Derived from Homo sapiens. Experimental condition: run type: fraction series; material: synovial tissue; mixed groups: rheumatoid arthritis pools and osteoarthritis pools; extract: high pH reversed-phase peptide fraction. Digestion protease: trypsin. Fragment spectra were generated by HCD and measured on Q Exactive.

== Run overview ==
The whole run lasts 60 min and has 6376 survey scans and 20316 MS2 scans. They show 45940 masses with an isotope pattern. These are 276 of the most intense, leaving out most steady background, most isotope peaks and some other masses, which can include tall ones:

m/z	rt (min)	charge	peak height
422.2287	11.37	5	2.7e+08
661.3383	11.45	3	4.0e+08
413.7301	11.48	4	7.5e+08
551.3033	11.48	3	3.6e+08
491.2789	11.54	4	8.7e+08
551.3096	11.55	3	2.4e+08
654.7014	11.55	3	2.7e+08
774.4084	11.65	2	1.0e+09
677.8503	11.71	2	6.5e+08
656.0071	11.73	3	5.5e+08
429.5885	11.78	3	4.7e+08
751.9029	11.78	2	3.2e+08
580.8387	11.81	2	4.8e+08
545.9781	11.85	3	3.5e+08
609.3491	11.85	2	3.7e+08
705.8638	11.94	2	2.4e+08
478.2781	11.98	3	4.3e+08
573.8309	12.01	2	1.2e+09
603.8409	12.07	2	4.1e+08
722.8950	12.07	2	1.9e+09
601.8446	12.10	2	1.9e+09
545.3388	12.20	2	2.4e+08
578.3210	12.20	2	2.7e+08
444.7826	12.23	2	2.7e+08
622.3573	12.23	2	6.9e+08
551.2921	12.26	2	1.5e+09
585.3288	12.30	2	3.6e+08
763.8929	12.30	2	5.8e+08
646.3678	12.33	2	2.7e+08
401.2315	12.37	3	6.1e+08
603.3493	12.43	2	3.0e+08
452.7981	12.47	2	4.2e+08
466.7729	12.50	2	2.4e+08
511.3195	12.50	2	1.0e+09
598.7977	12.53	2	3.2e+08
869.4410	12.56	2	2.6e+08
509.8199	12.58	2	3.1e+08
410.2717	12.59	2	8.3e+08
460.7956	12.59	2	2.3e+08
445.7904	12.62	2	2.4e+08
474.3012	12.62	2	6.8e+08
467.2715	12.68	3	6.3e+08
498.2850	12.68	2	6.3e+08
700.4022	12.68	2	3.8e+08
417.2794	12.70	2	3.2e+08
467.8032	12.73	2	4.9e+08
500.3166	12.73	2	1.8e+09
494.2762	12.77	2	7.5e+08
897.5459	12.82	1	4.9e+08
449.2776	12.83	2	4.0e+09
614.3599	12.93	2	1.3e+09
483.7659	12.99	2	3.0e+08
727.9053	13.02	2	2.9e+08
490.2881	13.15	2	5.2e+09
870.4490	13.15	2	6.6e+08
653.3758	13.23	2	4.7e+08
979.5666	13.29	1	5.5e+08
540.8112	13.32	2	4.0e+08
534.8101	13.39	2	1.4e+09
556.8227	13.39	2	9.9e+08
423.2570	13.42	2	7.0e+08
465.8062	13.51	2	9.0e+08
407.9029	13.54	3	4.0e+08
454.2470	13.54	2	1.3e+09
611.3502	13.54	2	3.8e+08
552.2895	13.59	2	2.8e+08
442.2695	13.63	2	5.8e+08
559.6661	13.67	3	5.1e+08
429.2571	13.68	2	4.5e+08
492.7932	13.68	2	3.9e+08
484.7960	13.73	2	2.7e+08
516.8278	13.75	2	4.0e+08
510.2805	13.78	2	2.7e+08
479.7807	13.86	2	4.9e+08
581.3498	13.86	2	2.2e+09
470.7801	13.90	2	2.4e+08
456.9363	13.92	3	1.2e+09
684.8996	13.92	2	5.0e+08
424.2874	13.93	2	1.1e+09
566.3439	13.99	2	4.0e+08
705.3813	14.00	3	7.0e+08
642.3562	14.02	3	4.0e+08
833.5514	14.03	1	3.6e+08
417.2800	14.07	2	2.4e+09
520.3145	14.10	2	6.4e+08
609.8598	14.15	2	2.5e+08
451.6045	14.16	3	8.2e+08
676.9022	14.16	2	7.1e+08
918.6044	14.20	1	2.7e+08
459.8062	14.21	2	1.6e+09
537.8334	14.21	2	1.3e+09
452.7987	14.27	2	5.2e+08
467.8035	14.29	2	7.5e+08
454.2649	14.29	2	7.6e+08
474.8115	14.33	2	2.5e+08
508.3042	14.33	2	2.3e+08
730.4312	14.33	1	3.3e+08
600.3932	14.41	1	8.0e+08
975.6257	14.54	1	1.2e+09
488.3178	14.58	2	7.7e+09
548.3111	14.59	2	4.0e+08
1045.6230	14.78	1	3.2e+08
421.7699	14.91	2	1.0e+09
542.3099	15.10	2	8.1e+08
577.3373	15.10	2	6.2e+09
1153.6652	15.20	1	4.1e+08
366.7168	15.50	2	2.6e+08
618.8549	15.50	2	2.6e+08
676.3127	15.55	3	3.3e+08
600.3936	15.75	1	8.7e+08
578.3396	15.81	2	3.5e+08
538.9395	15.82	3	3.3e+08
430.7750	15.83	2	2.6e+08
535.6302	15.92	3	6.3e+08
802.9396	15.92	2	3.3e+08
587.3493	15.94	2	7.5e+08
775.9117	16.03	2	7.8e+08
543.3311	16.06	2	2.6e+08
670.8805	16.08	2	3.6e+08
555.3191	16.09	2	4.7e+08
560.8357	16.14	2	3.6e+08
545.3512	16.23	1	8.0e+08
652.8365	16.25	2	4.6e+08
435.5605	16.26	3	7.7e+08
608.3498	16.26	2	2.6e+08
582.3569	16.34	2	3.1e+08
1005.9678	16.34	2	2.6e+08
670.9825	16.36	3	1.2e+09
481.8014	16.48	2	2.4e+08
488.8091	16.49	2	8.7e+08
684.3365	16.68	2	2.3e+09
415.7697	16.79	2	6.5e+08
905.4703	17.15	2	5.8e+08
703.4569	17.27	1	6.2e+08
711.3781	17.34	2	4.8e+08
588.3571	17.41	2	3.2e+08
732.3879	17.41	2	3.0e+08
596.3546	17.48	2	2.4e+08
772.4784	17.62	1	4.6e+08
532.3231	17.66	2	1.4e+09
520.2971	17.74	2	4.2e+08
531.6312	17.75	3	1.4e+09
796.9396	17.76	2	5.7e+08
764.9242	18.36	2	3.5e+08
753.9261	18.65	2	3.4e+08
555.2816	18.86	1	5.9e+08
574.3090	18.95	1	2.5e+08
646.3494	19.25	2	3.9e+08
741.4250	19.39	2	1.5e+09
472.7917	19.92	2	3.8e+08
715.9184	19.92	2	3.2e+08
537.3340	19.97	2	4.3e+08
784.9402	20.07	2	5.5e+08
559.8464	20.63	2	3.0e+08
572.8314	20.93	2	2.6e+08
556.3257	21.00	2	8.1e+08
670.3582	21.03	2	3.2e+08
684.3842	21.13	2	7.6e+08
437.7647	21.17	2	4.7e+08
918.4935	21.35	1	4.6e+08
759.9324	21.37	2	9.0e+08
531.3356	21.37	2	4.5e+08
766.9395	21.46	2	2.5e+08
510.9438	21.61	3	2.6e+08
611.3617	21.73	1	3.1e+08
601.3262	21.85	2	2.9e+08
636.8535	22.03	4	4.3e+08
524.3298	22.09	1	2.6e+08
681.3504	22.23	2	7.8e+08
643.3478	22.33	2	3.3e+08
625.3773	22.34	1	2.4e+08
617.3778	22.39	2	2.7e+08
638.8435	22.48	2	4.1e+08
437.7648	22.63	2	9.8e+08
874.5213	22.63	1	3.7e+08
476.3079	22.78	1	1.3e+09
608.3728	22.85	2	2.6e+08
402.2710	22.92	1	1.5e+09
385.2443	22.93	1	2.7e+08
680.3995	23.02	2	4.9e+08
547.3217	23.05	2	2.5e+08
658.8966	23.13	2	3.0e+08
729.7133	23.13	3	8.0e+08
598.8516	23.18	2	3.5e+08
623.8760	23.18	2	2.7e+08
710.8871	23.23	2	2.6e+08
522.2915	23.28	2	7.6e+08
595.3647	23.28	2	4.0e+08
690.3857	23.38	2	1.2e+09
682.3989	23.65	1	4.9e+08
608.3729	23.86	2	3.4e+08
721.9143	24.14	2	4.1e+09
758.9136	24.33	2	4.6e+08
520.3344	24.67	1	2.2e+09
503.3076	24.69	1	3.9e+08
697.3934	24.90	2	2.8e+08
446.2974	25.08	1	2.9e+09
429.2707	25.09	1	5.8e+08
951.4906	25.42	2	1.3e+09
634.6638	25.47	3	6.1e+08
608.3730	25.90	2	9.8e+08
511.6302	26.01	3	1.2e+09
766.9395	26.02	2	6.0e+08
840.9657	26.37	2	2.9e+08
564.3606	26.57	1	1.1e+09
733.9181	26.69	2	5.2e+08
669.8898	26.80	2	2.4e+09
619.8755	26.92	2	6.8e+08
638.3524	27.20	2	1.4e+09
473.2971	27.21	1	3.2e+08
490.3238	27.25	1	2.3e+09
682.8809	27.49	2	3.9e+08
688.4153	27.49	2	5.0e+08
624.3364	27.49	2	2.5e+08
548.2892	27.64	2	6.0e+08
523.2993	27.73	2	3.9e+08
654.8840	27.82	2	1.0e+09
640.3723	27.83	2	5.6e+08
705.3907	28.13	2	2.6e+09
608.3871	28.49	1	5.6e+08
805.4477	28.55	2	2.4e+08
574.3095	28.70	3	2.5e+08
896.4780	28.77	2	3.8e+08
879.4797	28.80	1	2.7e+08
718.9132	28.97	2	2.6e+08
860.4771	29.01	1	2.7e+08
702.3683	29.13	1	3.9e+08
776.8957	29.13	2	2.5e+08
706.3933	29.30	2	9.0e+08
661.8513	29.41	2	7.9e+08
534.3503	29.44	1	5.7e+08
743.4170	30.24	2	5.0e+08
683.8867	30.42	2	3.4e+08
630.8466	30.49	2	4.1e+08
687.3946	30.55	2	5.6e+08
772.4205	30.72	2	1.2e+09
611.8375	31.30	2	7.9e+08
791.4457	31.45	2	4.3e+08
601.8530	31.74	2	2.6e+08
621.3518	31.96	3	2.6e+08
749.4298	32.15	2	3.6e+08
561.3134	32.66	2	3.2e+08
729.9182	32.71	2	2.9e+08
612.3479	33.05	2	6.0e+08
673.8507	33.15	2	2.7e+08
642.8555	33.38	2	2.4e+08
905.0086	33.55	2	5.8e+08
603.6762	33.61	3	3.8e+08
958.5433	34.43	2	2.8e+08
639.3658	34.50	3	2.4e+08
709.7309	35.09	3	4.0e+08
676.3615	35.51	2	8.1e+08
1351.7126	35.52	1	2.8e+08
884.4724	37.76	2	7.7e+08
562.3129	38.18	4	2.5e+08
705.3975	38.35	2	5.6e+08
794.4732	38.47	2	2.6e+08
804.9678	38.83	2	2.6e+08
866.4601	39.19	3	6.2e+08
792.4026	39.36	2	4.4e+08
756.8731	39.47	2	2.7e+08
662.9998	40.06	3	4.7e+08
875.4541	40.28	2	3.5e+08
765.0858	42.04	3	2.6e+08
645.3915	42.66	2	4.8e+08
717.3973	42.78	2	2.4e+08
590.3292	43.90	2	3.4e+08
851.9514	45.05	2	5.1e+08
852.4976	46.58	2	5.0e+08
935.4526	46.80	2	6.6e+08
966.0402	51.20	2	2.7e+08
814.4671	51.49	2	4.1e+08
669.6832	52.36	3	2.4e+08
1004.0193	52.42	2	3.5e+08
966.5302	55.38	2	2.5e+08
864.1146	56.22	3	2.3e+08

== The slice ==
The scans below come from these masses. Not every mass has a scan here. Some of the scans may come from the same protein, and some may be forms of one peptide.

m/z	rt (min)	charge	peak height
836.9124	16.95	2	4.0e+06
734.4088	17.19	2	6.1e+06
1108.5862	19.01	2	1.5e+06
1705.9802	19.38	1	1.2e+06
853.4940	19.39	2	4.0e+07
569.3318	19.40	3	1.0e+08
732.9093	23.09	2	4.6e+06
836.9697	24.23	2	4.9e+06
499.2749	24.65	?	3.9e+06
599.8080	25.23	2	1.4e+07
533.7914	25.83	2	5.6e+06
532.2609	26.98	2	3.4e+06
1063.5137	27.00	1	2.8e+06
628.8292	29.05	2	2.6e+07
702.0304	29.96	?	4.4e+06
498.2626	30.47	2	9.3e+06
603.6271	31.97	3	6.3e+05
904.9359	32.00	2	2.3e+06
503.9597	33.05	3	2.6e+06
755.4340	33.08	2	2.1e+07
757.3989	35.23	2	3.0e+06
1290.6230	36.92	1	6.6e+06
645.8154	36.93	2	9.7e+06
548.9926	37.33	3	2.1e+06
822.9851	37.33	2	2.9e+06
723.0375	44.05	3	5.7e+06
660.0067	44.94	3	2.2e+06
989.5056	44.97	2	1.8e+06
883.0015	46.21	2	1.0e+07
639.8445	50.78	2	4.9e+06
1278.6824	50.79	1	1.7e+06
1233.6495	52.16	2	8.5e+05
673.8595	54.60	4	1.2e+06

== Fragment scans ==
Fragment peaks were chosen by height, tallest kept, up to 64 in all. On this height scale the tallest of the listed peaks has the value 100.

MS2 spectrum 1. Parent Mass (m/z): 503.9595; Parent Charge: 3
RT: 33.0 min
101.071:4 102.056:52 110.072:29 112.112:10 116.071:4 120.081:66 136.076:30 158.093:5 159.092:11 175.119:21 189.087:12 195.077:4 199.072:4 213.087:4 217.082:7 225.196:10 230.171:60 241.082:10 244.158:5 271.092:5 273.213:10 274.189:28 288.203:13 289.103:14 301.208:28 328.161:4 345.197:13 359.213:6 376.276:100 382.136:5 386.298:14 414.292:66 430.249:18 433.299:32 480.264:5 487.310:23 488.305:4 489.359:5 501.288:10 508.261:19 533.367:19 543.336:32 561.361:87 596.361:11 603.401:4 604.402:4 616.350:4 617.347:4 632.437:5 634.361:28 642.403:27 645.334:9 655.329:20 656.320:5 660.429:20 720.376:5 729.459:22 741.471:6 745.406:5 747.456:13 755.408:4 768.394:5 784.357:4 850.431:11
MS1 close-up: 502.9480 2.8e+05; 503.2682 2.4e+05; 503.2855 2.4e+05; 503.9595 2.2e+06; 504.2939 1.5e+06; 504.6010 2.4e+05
Ions assigned:
ion	m/z
y1	376.276
y3	634.361
y5	850.431
b1	301.208
b2	414.292
b3	561.361
b4	660.429
b5	747.456
y2-H2O	487.310
y2-H2O²⁺	244.158
y3-H2O	616.350
a1	273.213
a2	386.298
a3	533.367
a4	632.437
int. SE-CO	189.087
int. SE-H2O	199.072
int. SE	217.082
Imm-E	102.056
Imm-F	120.081
cleaved tag	230.171
Match: [TMT6plex]-ALFVSEEEK[TMT6plex] (confidence 0.99)
From: Complement factor B (CFB, P00751)

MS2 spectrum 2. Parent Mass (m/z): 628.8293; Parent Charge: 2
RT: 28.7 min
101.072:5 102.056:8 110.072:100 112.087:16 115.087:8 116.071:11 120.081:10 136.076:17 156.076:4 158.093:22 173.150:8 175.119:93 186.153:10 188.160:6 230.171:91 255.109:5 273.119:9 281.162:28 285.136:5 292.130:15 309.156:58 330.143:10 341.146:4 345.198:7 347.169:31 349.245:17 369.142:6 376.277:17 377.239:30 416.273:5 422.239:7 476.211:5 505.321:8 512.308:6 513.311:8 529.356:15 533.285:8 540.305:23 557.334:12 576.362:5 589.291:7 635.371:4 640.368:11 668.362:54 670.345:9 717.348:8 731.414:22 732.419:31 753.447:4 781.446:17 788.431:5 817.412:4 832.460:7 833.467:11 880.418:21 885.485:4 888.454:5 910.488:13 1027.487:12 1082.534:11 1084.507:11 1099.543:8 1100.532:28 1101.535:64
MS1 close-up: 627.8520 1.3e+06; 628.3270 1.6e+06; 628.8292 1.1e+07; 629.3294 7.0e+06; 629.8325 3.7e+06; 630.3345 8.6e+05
Ions assigned:
ion	m/z
y1	175.119
y3	347.169
y4	476.211
y5	589.291
y6	717.348
y7	880.418
b1	377.239
b2	540.305
b3	668.362
b4	781.446
b5	910.488
b7	1082.534
y1-NH3	158.093
y2-NH3	273.119
y3-NH3	330.143
a1	349.245
a2	512.308
a3	640.368
a4	753.447
Imm-Q	101.072
Imm-E	102.056
Imm-R-NH3	112.087
Imm-F	120.081
Imm-Y	136.076
cleaved tag	230.171
Match: [TMT6plex]-FYQIEGDR (confidence 0.99)
From: Cartilage intermediate layer protein 1 (CILP, O75339)

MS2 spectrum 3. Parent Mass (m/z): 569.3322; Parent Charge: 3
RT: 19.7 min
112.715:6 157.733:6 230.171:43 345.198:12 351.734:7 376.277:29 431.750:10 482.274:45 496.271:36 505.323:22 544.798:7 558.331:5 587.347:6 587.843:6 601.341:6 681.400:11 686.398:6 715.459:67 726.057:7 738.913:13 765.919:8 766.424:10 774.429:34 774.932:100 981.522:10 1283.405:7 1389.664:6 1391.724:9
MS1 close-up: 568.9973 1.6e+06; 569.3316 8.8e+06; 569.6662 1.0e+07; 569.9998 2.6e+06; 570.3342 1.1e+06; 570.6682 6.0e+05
Ions assigned:
ion	m/z
y1	376.277
y2	505.323
y4	715.459
y7²⁺	681.400
b1	345.198
b2²⁺	351.734
b3²⁺	431.750
b4²⁺	496.271
b5²⁺	544.798
b6²⁺	601.341
cleaved tag	230.171
Match: [TMT6plex]-DK[TMT6plex]C[Carbamidomethyl]EPLEK[TMT6plex] (confidence 0.99)
From: Alpha-1-acid glycoprotein 1 (ORM1, P02763) (or a close relative)

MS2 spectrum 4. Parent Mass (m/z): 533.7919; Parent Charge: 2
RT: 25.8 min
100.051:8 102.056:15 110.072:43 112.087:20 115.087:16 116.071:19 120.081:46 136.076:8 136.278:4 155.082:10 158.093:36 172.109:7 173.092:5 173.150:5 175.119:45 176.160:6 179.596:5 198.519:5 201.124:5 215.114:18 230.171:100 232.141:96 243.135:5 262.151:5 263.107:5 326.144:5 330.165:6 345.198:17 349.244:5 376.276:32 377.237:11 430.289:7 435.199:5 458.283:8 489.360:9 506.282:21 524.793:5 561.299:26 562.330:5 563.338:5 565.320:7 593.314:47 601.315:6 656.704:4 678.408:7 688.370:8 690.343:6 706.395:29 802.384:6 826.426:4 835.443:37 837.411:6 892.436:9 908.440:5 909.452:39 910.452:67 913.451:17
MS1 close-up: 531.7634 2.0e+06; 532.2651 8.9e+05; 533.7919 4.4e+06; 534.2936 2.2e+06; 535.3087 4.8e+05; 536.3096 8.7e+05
Ions assigned:
ion	m/z
y1	175.119
y2	232.141
y5	561.299
y6	690.343
b1	377.237
b2	506.282
b3	593.314
b4	706.395
b5	835.443
y1-NH3	158.093
y2-NH3	215.114
a1	349.244
a3	565.320
int. SL	201.124
int. LE	243.135
int. ESL	330.165
Imm-E	102.056
Imm-R-NH3	112.087
Imm-F	120.081
cleaved tag	230.171
Match: [TMT6plex]-FESLEGR (confidence 0.99)
From: Scavenger receptor class A member 3 (SCARA3, Q6AZY7)

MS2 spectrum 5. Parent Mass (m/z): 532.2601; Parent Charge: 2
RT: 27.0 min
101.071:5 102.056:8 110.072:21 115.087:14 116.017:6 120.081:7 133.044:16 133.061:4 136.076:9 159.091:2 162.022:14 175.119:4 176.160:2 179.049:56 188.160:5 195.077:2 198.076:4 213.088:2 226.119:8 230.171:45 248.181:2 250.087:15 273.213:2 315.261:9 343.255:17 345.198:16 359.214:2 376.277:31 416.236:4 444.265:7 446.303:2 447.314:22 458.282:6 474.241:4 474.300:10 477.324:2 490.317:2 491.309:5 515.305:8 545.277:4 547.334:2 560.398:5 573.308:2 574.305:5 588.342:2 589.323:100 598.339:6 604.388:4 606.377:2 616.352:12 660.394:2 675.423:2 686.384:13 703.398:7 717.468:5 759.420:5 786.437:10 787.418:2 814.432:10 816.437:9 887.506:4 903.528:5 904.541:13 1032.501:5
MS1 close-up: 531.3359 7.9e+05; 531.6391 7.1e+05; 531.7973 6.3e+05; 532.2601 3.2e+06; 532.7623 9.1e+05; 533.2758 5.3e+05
Ions assigned:
ion	m/z
y1	179.049
y2	250.087
b1	343.255
b2	474.300
b3	589.323
b5	814.432
a1	315.261
a2	446.303
a5	786.437
Imm-Q	101.071
Imm-C(cam)	133.044
cleaved tag	230.171
Match: [TMT6plex]-LMDPQAC[Carbamidomethyl] (confidence 0.98)
From: Chymase (CMA1, P23946)

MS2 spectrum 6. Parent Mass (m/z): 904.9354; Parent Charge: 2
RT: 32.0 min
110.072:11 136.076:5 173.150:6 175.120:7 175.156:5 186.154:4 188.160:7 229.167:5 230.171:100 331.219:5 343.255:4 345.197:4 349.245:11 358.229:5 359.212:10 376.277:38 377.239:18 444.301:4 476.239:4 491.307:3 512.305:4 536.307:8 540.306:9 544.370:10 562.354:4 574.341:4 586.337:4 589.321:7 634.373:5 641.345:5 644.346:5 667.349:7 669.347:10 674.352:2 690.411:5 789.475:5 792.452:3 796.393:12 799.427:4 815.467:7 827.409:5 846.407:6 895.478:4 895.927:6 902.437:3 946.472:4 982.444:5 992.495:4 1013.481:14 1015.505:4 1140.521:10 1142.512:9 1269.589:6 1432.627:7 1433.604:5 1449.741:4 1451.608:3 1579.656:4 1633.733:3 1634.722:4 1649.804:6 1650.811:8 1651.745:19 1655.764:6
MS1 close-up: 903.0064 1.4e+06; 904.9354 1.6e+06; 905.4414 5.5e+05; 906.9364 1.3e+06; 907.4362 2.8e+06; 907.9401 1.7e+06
Ions assigned:
ion	m/z
y1	376.277
y2	536.307
y3	667.349
y4	796.393
y6	982.444
y8	1140.521
y9	1269.589
y10	1432.627
b1	377.239
b2	540.306
b3	669.347
b5	827.409
b7	1013.481
b8	1142.512
b10	1433.604
a1	349.245
a2	512.305
a3	641.345
a5	799.427
parent-H2O²⁺	895.927
Imm-Y	136.076
cleaved tag	230.171
Match: [TMT6plex]-FYEGTADEMC[Carbamidomethyl]K[TMT6plex] (confidence 0.99)
From: Hydroxyacylglutathione hydrolase, mitochondrial (HAGH, Q16775)

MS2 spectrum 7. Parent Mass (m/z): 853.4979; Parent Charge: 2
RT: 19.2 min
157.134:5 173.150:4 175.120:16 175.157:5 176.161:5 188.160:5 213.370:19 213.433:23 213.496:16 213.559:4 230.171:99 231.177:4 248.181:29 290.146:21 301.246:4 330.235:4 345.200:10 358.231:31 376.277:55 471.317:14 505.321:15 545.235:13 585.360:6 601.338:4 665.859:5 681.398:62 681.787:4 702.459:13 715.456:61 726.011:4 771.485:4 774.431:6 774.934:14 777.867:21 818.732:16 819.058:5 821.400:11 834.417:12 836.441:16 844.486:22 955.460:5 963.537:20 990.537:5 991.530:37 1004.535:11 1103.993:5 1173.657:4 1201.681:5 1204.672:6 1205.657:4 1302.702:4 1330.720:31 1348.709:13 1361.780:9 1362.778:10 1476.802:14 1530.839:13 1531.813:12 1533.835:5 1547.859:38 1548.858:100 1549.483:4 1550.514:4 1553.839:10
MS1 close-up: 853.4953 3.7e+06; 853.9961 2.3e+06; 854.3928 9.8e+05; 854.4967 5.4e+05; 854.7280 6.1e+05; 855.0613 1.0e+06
Same neutral mass as scan 3, at another charge and at about the same time. Recurring here: that scan's b1, b6²⁺, y1, y2, y4 and y7²⁺.
Ions assigned:
ion	m/z
y1	376.277
y2	505.321
y4	715.456
y4²⁺	358.231
y5	844.486
y6	1004.535
y7	1361.780
y7²⁺	681.398
b1	345.200
b2	702.459
b4	991.530
b6	1201.681
b6²⁺	601.338
b7	1330.720
b7²⁺	665.859
a4	963.537
cleaved tag	230.171
y7 13C	1362.778
Match: [TMT6plex]-DK[TMT6plex]C[Carbamidomethyl]EPLEK[TMT6plex] (confidence 0.99)
From: Alpha-1-acid glycoprotein 1 (ORM1, P02763) (or a close relative)

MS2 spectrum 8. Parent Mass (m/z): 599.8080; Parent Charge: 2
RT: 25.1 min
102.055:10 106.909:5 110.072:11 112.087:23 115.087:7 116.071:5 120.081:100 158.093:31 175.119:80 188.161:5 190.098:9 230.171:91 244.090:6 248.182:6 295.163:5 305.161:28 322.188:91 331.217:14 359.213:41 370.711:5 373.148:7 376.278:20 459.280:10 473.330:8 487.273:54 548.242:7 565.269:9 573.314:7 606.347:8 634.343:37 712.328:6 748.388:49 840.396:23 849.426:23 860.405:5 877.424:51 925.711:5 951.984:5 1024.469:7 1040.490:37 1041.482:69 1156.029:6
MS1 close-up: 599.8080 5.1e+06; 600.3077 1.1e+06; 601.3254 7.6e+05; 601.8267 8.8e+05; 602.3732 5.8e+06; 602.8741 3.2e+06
Ions assigned:
ion	m/z
y1	175.119
y2	322.188
y4	565.269
y5	712.328
y6	840.396
b1	359.213
b2	487.273
b3	634.343
b4	748.388
b5	877.424
y1-NH3	158.093
y2-NH3	305.161
y4-NH3	548.242
b5-NH3	860.405
a1	331.217
a2	459.280
a3	606.347
a5	849.426
Imm-E	102.055
Imm-R-NH3	112.087
Imm-F	120.081
cleaved tag	230.171
Match: [TMT6plex]-EQFNEFR (confidence 0.99)
From: Reticulocalbin-1 (RCN1, Q15293)

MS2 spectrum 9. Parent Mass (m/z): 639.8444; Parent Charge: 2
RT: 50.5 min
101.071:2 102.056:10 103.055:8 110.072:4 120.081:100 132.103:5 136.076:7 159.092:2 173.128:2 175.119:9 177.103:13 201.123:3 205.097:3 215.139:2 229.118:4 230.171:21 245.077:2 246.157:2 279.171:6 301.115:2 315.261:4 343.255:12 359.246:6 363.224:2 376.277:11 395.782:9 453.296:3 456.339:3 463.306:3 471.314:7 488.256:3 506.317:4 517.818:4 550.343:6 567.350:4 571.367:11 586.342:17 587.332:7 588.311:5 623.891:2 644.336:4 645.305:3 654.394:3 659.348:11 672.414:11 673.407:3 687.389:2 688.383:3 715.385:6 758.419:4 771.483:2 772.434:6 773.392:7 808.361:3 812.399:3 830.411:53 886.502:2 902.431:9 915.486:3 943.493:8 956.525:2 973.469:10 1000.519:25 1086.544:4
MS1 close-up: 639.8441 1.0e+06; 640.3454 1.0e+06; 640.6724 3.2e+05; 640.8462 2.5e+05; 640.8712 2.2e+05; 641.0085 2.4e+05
Ions assigned:
ion	m/z
y1	132.103
y2	279.171
b1	343.255
b2	471.314
b3	586.342
b4	715.385
b5	830.411
b6	943.493
b7	1000.519
b5-H2O	812.399
a1	315.261
a4	687.389
int. GF-CO	177.103
int. DL-CO	201.123
int. GF	205.097
int. DL	229.118
int. DE	245.077
Imm-Q	101.071
Imm-E	102.056
Imm-F	120.081
cleaved tag	230.171
Match: [TMT6plex]-LQDEDLGFL (confidence 0.99)
From: Complement factor B (CFB, P00751)
Probably co-isolated: [TMT6plex]-LLDTVDDM[Oxidation]LANDIAR/3 at m/z 640.67, with y1 175.119, y2 246.157, b2 456.339, b3 571.367, y5 588.311, y6 659.348, b4 672.414, b5 771.483, y7 772.434

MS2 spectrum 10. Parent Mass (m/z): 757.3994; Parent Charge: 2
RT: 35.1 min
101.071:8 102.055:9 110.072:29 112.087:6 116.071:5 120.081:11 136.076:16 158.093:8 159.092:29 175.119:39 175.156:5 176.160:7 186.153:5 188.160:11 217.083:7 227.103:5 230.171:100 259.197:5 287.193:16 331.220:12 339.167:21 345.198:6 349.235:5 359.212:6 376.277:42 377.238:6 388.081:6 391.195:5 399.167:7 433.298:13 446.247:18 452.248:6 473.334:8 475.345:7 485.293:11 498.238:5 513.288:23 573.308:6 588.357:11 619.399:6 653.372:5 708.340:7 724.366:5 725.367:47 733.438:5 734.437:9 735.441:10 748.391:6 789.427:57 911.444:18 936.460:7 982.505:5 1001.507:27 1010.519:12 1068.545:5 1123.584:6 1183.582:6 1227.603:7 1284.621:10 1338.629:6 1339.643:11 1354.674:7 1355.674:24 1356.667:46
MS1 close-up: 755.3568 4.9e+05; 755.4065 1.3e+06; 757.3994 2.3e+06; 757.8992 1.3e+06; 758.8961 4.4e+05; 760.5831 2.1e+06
Ions assigned:
ion	m/z
y1	175.119
y3	391.195
y6	789.427
y8	1001.507
y10	1227.603
b1	287.193
b3	513.288
b5	725.367
b6	911.444
b7	1010.519
y1-NH3	158.093
a1	259.197
a3	485.293
parent-H2O²⁺	748.391
int. PDW	399.167
int. PDWV	498.238
Imm-E	102.055
Imm-R-NH3	112.087
Imm-W	159.092
cleaved tag	230.171
Match: [TMT6plex]-GPEPDWVLSER (confidence 0.99)
From: Reticulocalbin-1 (RCN1, Q15293)

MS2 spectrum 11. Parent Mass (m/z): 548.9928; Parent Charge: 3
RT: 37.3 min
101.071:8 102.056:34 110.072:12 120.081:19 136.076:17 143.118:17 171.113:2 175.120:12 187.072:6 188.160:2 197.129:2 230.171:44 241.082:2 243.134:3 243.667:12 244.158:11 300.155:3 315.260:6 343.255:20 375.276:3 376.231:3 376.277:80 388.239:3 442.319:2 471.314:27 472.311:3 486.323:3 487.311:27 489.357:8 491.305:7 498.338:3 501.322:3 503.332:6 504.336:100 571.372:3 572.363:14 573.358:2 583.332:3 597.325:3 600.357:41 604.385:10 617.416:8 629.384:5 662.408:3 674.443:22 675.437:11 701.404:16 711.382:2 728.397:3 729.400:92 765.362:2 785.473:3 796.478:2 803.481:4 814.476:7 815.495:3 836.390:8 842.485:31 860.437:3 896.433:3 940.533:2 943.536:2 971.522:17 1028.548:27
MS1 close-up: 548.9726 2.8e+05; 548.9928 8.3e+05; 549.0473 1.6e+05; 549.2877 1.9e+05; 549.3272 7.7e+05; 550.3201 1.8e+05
Ions assigned:
ion	m/z
y1	376.277
y2	504.336
y3	617.416
y4	674.443
y5	803.481
b1	343.255
b2	471.314
b3	600.357
b4	729.400
b5	842.485
b6	971.522
b7	1028.548
y2-H2O	486.323
y2-NH3	487.311
y2-NH3²⁺	244.158
y5-H2O	785.473
b3-NH3	583.332
a1	315.260
a3	572.363
a4	701.404
a6	943.536
int. GI-CO	143.118
int. GI	171.113
int. EG	187.072
int. EL	243.134
int. LEG	300.155
Imm-Q	101.071
Imm-E	102.056
cleaved tag	230.171
Match: [TMT6plex]-LQEELEGIQK[TMT6plex] (confidence 0.99)
From: Scavenger receptor class A member 3 (SCARA3, Q6AZY7)

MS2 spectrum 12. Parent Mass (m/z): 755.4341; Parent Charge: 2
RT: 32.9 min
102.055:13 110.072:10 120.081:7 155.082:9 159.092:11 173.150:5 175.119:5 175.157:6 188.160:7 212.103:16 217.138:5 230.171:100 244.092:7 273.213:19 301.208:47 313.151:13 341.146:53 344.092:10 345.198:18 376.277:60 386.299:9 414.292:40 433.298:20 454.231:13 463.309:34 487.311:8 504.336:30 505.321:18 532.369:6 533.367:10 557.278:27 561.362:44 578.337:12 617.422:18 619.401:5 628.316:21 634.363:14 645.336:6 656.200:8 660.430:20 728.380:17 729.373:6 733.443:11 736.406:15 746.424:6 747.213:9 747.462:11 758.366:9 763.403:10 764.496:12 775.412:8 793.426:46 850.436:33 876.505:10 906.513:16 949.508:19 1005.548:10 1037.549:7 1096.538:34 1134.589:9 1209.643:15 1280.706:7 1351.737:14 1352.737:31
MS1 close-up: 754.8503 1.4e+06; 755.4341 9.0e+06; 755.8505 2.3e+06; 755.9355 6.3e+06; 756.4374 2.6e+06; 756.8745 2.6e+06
Same neutral mass as scan 1, at another charge and at about the same time. The peaks in common include scan 1's b1, b2, b3, b4, b5, y1, y3 and y5.
Ions assigned:
ion	m/z
y1	376.277
y2	505.321
y3	634.363
y4	763.403
y5	850.436
y6	949.508
b1	301.208
b2	414.292
b3	561.362
b4	660.430
b5	747.462
b6	876.505
b7	1005.548
b8	1134.589
y2-H2O	487.311
a1	273.213
a2	386.299
a3	533.367
parent-H2O²⁺	746.424
Imm-E	102.055
Imm-F	120.081
cleaved tag	230.171
Match: [TMT6plex]-ALFVSEEEK[TMT6plex] (confidence 0.99)
From: Complement factor B (CFB, P00751)

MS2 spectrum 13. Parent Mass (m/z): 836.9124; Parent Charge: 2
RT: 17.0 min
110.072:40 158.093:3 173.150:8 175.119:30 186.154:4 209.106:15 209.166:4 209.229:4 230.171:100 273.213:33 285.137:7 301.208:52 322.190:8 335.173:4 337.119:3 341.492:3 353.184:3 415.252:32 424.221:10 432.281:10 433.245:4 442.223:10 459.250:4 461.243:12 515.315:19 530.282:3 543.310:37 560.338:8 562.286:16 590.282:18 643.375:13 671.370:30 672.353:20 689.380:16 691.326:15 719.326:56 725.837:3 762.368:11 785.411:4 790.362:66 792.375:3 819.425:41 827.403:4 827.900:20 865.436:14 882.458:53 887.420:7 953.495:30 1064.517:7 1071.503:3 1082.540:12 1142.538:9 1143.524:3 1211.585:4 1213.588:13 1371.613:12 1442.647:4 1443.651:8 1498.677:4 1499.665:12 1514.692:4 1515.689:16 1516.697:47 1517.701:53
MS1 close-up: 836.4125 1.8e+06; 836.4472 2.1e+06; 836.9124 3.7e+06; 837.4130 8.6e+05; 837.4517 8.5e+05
Ions assigned:
ion	m/z
y1	175.119
y2	322.190
y3	459.250
y4	530.282
y7	785.411
y8	882.458
y9	953.495
y10	1082.540
y11	1211.585
y12	1371.613
b1	301.208
b2	461.243
b3	590.282
b4	719.326
b5	790.362
b6	887.420
b8	1071.503
b9	1142.538
b10	1213.588
y1-NH3	158.093
y3-NH3	442.223
y8-NH3	865.436
y10-H2O	1064.517
a1	273.213
a2	433.245
a3	562.286
a4	691.326
a5	762.368
parent-H2O²⁺	827.403
parent-NH3²⁺	827.900
int. AH	209.106
int. HF	285.137
int. APPS	353.184
int. PPSAA	424.221
Imm-H	110.072
cleaved tag	230.171
Match: [TMT6plex]-AC[Carbamidomethyl]EEAPPSAAHFR selected as M+1 (confidence 0.99)
From: Cartilage intermediate layer protein 1 (CILP, O75339)

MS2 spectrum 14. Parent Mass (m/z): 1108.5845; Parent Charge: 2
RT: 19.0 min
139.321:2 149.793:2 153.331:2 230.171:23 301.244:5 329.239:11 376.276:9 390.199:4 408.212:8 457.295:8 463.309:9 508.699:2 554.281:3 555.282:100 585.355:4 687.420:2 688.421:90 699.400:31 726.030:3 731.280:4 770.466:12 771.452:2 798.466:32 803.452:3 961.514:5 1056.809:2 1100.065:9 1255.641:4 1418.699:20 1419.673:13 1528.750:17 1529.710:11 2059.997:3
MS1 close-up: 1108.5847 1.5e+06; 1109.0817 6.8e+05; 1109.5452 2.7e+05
Ions assigned:
ion	m/z
y1	376.276
y2	463.309
y4	688.421
y5	803.452
y7	961.514
y12	1418.699
b1	329.239
b2	457.295
b3	585.355
b4	699.400
b5	798.466
b10	1255.641
b13	1528.750
a1	301.244
parent-NH3²⁺	1100.065
cleaved tag	230.171
Match: [TMT6plex]-VQQNVPSGTDTGDPQSK[TMT6plex] (confidence 0.99)
From: Apolipoprotein L1 (APOL1, O14791)

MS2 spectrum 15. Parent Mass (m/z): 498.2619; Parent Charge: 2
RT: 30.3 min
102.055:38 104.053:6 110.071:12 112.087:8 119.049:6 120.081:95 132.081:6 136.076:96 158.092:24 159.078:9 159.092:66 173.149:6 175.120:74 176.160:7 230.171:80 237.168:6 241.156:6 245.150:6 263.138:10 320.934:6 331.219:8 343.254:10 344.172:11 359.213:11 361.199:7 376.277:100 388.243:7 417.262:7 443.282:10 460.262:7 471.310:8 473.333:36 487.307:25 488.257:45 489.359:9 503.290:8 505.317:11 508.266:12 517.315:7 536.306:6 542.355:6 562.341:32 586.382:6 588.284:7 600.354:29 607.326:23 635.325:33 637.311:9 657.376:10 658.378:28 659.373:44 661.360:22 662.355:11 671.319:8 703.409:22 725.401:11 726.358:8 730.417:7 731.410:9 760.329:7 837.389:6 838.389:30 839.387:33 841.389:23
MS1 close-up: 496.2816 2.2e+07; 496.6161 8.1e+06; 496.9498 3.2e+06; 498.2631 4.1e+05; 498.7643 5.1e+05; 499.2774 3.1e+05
Ions assigned: none made
Match: not identified

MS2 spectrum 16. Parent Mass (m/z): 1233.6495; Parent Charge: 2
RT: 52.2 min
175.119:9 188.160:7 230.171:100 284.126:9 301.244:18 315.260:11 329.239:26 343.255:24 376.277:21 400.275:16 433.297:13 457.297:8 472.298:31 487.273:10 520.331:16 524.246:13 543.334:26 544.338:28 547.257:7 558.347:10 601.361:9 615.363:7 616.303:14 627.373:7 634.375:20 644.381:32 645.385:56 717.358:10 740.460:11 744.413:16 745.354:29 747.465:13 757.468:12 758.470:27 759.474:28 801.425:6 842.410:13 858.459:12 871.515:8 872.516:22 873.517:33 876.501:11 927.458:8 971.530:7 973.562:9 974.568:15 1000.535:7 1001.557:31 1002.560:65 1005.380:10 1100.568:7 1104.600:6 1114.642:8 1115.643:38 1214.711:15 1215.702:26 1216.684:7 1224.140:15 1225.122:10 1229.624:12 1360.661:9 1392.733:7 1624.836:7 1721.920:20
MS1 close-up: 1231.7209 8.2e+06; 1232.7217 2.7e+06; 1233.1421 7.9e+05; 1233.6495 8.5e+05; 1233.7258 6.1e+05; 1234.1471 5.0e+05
Ions assigned:
ion	m/z
y1	175.119
y4	524.246
y16	1721.920
b3	487.273
b5	745.354
b6	842.410
a5	717.358
parent-NH3²⁺	1225.122
cleaved tag	230.171
Match: [TMT6plex]-GAEEEPPPPLQAVLVADSFDR (confidence 0.90)
From: Translation initiation factor eIF2B subunit epsilon (EIF2B5, Q13144)

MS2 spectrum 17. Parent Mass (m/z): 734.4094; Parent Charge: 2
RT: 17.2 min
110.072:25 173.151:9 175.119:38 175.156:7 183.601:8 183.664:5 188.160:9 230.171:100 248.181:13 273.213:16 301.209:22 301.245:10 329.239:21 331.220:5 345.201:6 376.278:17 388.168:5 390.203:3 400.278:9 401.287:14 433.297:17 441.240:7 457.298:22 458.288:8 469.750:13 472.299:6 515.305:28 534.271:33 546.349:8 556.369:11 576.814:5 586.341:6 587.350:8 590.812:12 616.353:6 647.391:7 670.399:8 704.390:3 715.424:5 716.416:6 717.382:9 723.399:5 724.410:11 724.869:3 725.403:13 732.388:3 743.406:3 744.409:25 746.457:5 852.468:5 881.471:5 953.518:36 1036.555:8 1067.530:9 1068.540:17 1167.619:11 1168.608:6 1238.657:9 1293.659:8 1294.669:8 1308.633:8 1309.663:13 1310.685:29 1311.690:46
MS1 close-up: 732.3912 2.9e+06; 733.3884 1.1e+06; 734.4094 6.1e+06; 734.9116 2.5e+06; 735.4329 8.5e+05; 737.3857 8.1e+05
Ions assigned:
ion	m/z
y1	175.119
y3	401.287
y5	587.350
y6	724.410
y7	852.468
y8	953.518
y9	1068.540
y10	1167.619
b1	301.209
b2	400.278
b3	515.305
b4	616.353
b5	744.409
b6	881.471
b6²⁺	441.240
b7²⁺	469.750
b8	1067.530
b8²⁺	534.271
b9²⁺	590.812
a1	273.213
a5	716.416
parent-H2O²⁺	725.403
Imm-H	110.072
cleaved tag	230.171
Match: [TMT6plex]-AVDTQHGEILR (confidence 0.99)
From: Scavenger receptor class A member 3 (SCARA3, Q6AZY7)

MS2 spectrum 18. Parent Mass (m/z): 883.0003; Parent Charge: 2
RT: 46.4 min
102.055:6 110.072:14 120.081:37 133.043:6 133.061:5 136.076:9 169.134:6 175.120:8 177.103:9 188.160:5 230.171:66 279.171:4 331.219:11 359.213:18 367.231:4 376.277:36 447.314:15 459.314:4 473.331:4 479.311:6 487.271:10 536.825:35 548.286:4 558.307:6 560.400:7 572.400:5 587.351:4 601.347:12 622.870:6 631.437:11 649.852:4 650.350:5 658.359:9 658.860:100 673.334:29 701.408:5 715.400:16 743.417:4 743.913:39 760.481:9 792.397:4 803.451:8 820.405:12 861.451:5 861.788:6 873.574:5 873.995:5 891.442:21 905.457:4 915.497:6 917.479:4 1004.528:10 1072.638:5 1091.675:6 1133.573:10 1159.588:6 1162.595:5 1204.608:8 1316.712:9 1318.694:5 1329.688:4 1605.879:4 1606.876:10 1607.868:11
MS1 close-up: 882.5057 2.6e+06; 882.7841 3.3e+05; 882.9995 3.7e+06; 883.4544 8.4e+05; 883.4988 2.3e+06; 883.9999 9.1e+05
Ions assigned:
ion	m/z
y1	376.277
y2	447.314
y3	560.400
y4	631.437
y5	760.481
y6	873.574
y8	1091.675
b1	359.213
b2	487.271
b3	558.307
b4	673.334
b5	820.405
b6	891.442
b7	1004.528
b8	1133.573
b9	1204.608
a1	331.219
parent-NH3²⁺	873.995
Imm-E	102.055
Imm-F	120.081
cleaved tag	230.171
Match: [TMT6plex]-EQADFAIEALAK[TMT6plex] selected as M+1 (confidence 0.90); [TMT6plex]-EK[TMT6plex]LQDEDLGFL (confidence 0.05)
From: Myosin-9 (MYH9, P35579) (or a close relative)

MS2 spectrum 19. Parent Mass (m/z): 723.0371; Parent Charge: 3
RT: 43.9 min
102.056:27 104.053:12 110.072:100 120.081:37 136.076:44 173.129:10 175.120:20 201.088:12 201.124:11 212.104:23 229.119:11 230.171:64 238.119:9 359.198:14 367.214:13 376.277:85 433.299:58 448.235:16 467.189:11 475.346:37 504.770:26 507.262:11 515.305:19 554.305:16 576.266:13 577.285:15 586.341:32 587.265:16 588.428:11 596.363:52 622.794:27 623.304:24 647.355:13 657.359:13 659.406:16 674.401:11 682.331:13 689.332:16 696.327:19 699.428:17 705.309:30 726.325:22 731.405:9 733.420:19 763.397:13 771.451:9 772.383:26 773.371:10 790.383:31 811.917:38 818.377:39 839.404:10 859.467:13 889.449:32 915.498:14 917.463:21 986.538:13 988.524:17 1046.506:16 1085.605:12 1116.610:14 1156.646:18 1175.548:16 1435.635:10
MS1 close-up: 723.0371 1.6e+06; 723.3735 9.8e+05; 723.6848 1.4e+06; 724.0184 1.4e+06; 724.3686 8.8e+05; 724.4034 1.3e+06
Ions assigned: none made
Match: not identified
Several fragments fit a peptide of similar m/z: [TMT6plex]-AC[Carbamidomethyl]DELVEEMEHYGK[TMT6plex]/3 at m/z 723.35, with y1 376.277, y2 433.299, b3 576.266, y3 596.363, b4 705.309, y4 733.420, b6 917.463, b7 1046.506, b8 1175.548, b10 1435.635

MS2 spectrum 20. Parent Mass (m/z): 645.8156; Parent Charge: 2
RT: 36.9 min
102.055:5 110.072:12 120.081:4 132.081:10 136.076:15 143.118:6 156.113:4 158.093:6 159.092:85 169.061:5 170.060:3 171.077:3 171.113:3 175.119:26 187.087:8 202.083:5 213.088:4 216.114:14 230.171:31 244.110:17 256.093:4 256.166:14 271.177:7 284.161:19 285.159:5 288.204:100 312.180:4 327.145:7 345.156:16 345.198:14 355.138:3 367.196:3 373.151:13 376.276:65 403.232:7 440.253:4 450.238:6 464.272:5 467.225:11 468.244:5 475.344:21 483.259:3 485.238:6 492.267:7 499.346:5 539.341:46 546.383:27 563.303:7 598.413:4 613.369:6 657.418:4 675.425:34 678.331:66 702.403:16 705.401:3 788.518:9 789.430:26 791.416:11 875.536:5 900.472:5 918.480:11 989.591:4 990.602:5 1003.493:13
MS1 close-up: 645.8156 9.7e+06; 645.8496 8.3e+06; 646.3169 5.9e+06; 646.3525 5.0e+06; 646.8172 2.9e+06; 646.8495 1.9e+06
Ions assigned:
ion	m/z
y1	376.276
y2	539.341
y3	702.403
y4	789.430
y5	918.480
b3	373.151
y5-H2O	900.472
b2-H2O	169.061
b3-H2O	355.138
a1	102.055
a3	345.156
Imm-Y	136.076
Imm-W	159.092
cleaved tag	230.171
Match: [Acetyl]-SGWESYYK[TMT6plex] (confidence 0.99)
From: X-ray repair cross-complementing protein 6 (XRCC6, P12956)

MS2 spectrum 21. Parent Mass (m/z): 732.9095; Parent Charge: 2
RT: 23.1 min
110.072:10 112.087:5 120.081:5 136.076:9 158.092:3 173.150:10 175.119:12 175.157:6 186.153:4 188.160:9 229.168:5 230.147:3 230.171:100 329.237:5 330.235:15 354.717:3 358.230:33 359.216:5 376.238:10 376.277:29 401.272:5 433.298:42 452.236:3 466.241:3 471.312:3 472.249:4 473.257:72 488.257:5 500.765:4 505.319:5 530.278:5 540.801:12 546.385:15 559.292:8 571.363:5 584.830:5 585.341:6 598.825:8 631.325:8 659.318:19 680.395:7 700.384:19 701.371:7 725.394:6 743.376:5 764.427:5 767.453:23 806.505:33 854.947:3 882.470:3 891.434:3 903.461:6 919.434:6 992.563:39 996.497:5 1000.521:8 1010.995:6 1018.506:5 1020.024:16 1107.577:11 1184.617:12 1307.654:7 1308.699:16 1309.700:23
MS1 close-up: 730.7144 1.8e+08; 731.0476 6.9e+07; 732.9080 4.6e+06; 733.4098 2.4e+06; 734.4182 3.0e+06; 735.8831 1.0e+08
Ions assigned:
ion	m/z
y1	376.277
y2	433.298
y3	546.385
y5	806.505
y7	992.563
y8	1107.577
b1	358.230
b2	473.257
b3	530.278
b4	659.318
b6	919.434
a1	330.235
a4	631.325
Imm-Y	136.076
cleaved tag	230.171
Match: [TMT6plex]-QN[Deamidated]GEPYIGK[TMT6plex] (confidence 0.99)
From: Cartilage intermediate layer protein 1 (CILP, O75339)

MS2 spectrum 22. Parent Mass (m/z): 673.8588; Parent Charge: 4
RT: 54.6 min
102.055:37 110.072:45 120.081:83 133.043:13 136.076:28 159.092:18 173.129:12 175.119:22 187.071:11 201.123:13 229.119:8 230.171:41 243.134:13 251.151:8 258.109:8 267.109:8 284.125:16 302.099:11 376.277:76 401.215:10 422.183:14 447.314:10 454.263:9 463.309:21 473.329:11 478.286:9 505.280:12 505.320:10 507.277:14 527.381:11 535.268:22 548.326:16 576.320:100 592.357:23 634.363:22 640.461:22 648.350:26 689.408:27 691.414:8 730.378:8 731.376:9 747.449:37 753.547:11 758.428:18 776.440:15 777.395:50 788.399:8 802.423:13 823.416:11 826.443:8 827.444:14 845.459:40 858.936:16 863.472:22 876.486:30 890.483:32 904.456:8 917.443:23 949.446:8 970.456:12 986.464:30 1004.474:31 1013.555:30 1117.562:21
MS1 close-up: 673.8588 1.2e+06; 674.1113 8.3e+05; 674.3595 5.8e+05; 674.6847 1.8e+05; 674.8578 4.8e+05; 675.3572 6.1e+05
Ions assigned:
ion	m/z
y1	376.277
y2	505.320
y3	634.363
y4	747.449
y5	876.486
y6	1013.555
y6²⁺	507.277
y10²⁺	730.378
y12²⁺	823.416
y13²⁺	858.936
b3	505.280
b4	576.320
b5	689.408
b6	776.440
b7	863.472
b6-H2O	758.428
b7-H2O	845.459
a4	548.326
int. IS-CO	173.129
int. AD	187.071
int. IS	201.123
int. EL	243.134
int. LH	251.151
int. AAD	258.109
int. HE	267.109
int. DGE	302.099
Imm-E	102.055
Imm-H	110.072
Imm-F	120.081
cleaved tag	230.171
Match: [TMT6plex]-SSTAISSIAADGEFLHELEEK[TMT6plex] (confidence 0.99)
From: Nuclear pore complex protein Nup155 (NUP155, O75694)

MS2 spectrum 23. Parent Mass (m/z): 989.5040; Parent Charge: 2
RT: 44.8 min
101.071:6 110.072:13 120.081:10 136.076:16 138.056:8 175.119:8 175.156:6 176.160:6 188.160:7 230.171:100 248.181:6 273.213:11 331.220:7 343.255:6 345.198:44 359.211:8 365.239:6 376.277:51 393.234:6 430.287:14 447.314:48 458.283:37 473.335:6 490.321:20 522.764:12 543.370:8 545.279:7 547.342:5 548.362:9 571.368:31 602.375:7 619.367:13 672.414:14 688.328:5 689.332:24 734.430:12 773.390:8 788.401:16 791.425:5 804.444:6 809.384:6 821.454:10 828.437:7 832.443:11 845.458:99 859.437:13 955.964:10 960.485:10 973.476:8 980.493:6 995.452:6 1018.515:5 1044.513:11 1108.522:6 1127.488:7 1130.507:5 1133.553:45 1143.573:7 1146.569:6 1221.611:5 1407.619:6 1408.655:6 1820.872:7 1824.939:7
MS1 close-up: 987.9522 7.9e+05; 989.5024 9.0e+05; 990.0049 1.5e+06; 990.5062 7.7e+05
Ions assigned:
ion	m/z
y1	376.277
y2	490.321
y3	619.367
y5	845.458
y6	960.485
y7	1146.569
b1	345.198
b2	458.283
b3	571.368
b4	672.414
b5	832.443
b6	1018.515
b7	1133.553
y5-NH3	828.437
a2	430.287
a3	543.370
parent-H2O²⁺	980.493
cleaved tag	230.171
Match: [TMT6plex]-DLLTC[Carbamidomethyl]WDPEENK[TMT6plex] (confidence 0.99)
From: HLA class II histocompatibility antigen, DM beta chain (HLA-DMB, P28068)

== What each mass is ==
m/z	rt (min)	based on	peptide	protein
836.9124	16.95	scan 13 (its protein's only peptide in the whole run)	[TMT6plex]-AC[Carbamidomethyl]EEAPPSAAHFR selected as M+1	CILP (rests on one peptide)
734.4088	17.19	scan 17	[TMT6plex]-AVDTQHGEILR	SCARA3
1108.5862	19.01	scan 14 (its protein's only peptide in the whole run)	[TMT6plex]-VQQNVPSGTDTGDPQSK[TMT6plex]	APOL1 (rests on one peptide)
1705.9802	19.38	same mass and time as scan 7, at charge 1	[TMT6plex]-DK[TMT6plex]C[Carbamidomethyl]EPLEK[TMT6plex]	ORM1 (or a close relative)
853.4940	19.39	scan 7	[TMT6plex]-DK[TMT6plex]C[Carbamidomethyl]EPLEK[TMT6plex]	ORM1 (or a close relative)
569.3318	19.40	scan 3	[TMT6plex]-DK[TMT6plex]C[Carbamidomethyl]EPLEK[TMT6plex]	ORM1 (or a close relative)
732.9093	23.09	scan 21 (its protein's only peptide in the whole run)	[TMT6plex]-QN[Deamidated]GEPYIGK[TMT6plex]	CILP (rests on one peptide)
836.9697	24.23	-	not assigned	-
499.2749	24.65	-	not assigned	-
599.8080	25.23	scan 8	[TMT6plex]-EQFNEFR	RCN1
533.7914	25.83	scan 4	[TMT6plex]-FESLEGR	SCARA3
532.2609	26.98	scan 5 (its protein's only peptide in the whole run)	[TMT6plex]-LMDPQAC[Carbamidomethyl]	CMA1 (rests on one peptide)
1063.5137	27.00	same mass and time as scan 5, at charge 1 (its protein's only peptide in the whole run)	[TMT6plex]-LMDPQAC[Carbamidomethyl]	CMA1 (rests on one peptide)
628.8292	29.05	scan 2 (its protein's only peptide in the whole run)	[TMT6plex]-FYQIEGDR	CILP (rests on one peptide)
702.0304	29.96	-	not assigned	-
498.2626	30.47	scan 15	not assigned	-
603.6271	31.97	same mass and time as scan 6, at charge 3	[TMT6plex]-FYEGTADEMC[Carbamidomethyl]K[TMT6plex]	HAGH
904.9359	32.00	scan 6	[TMT6plex]-FYEGTADEMC[Carbamidomethyl]K[TMT6plex]	HAGH
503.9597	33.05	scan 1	[TMT6plex]-ALFVSEEEK[TMT6plex]	CFB
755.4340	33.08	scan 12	[TMT6plex]-ALFVSEEEK[TMT6plex]	CFB
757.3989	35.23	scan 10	[TMT6plex]-GPEPDWVLSER	RCN1
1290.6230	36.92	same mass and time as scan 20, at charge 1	[Acetyl]-SGWESYYK[TMT6plex]	XRCC6
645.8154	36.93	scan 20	[Acetyl]-SGWESYYK[TMT6plex]	XRCC6
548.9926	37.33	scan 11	[TMT6plex]-LQEELEGIQK[TMT6plex]	SCARA3
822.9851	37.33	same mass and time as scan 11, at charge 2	[TMT6plex]-LQEELEGIQK[TMT6plex]	SCARA3
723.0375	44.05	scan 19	not assigned	-
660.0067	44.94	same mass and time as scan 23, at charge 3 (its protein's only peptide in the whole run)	[TMT6plex]-DLLTC[Carbamidomethyl]WDPEENK[TMT6plex]	HLA-DMB (rests on one peptide)
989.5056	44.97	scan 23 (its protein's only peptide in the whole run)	[TMT6plex]-DLLTC[Carbamidomethyl]WDPEENK[TMT6plex]	HLA-DMB (rests on one peptide)
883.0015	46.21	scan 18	[TMT6plex]-EQADFAIEALAK[TMT6plex] selected as M+1	MYH9 (or a close relative)
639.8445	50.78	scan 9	[TMT6plex]-LQDEDLGFL	CFB
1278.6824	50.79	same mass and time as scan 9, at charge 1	[TMT6plex]-LQDEDLGFL	CFB
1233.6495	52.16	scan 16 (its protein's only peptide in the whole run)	[TMT6plex]-GAEEEPPPPLQAVLVADSFDR	EIF2B5 (rests on one peptide)
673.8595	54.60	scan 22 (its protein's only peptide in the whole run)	[TMT6plex]-SSTAISSIAADGEFLHELEEK[TMT6plex]	NUP155 (rests on one peptide)

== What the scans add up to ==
- Scans 1, 9 and 12: 2 peptides of Complement factor B (CFB, P00751). These scans cover residues 630-638 and 756-764 of its 764 residues.
- Scans 2, 13 and 21: 3 peptides of Cartilage intermediate layer protein 1 (CILP, O75339). These scans cover residues 611-619 and 901-921 of its 1184 residues.
- Scans 4, 11 and 17: 3 peptides of Scavenger receptor class A member 3 (SCARA3, Q6AZY7). These scans cover residues 132-141, 343-349 and 440-450 of its 606 residues.
- Scans 8 and 10: 2 peptides of Reticulocalbin-1 (RCN1, Q15293). These scans cover residues 239-256 of its 331 residues.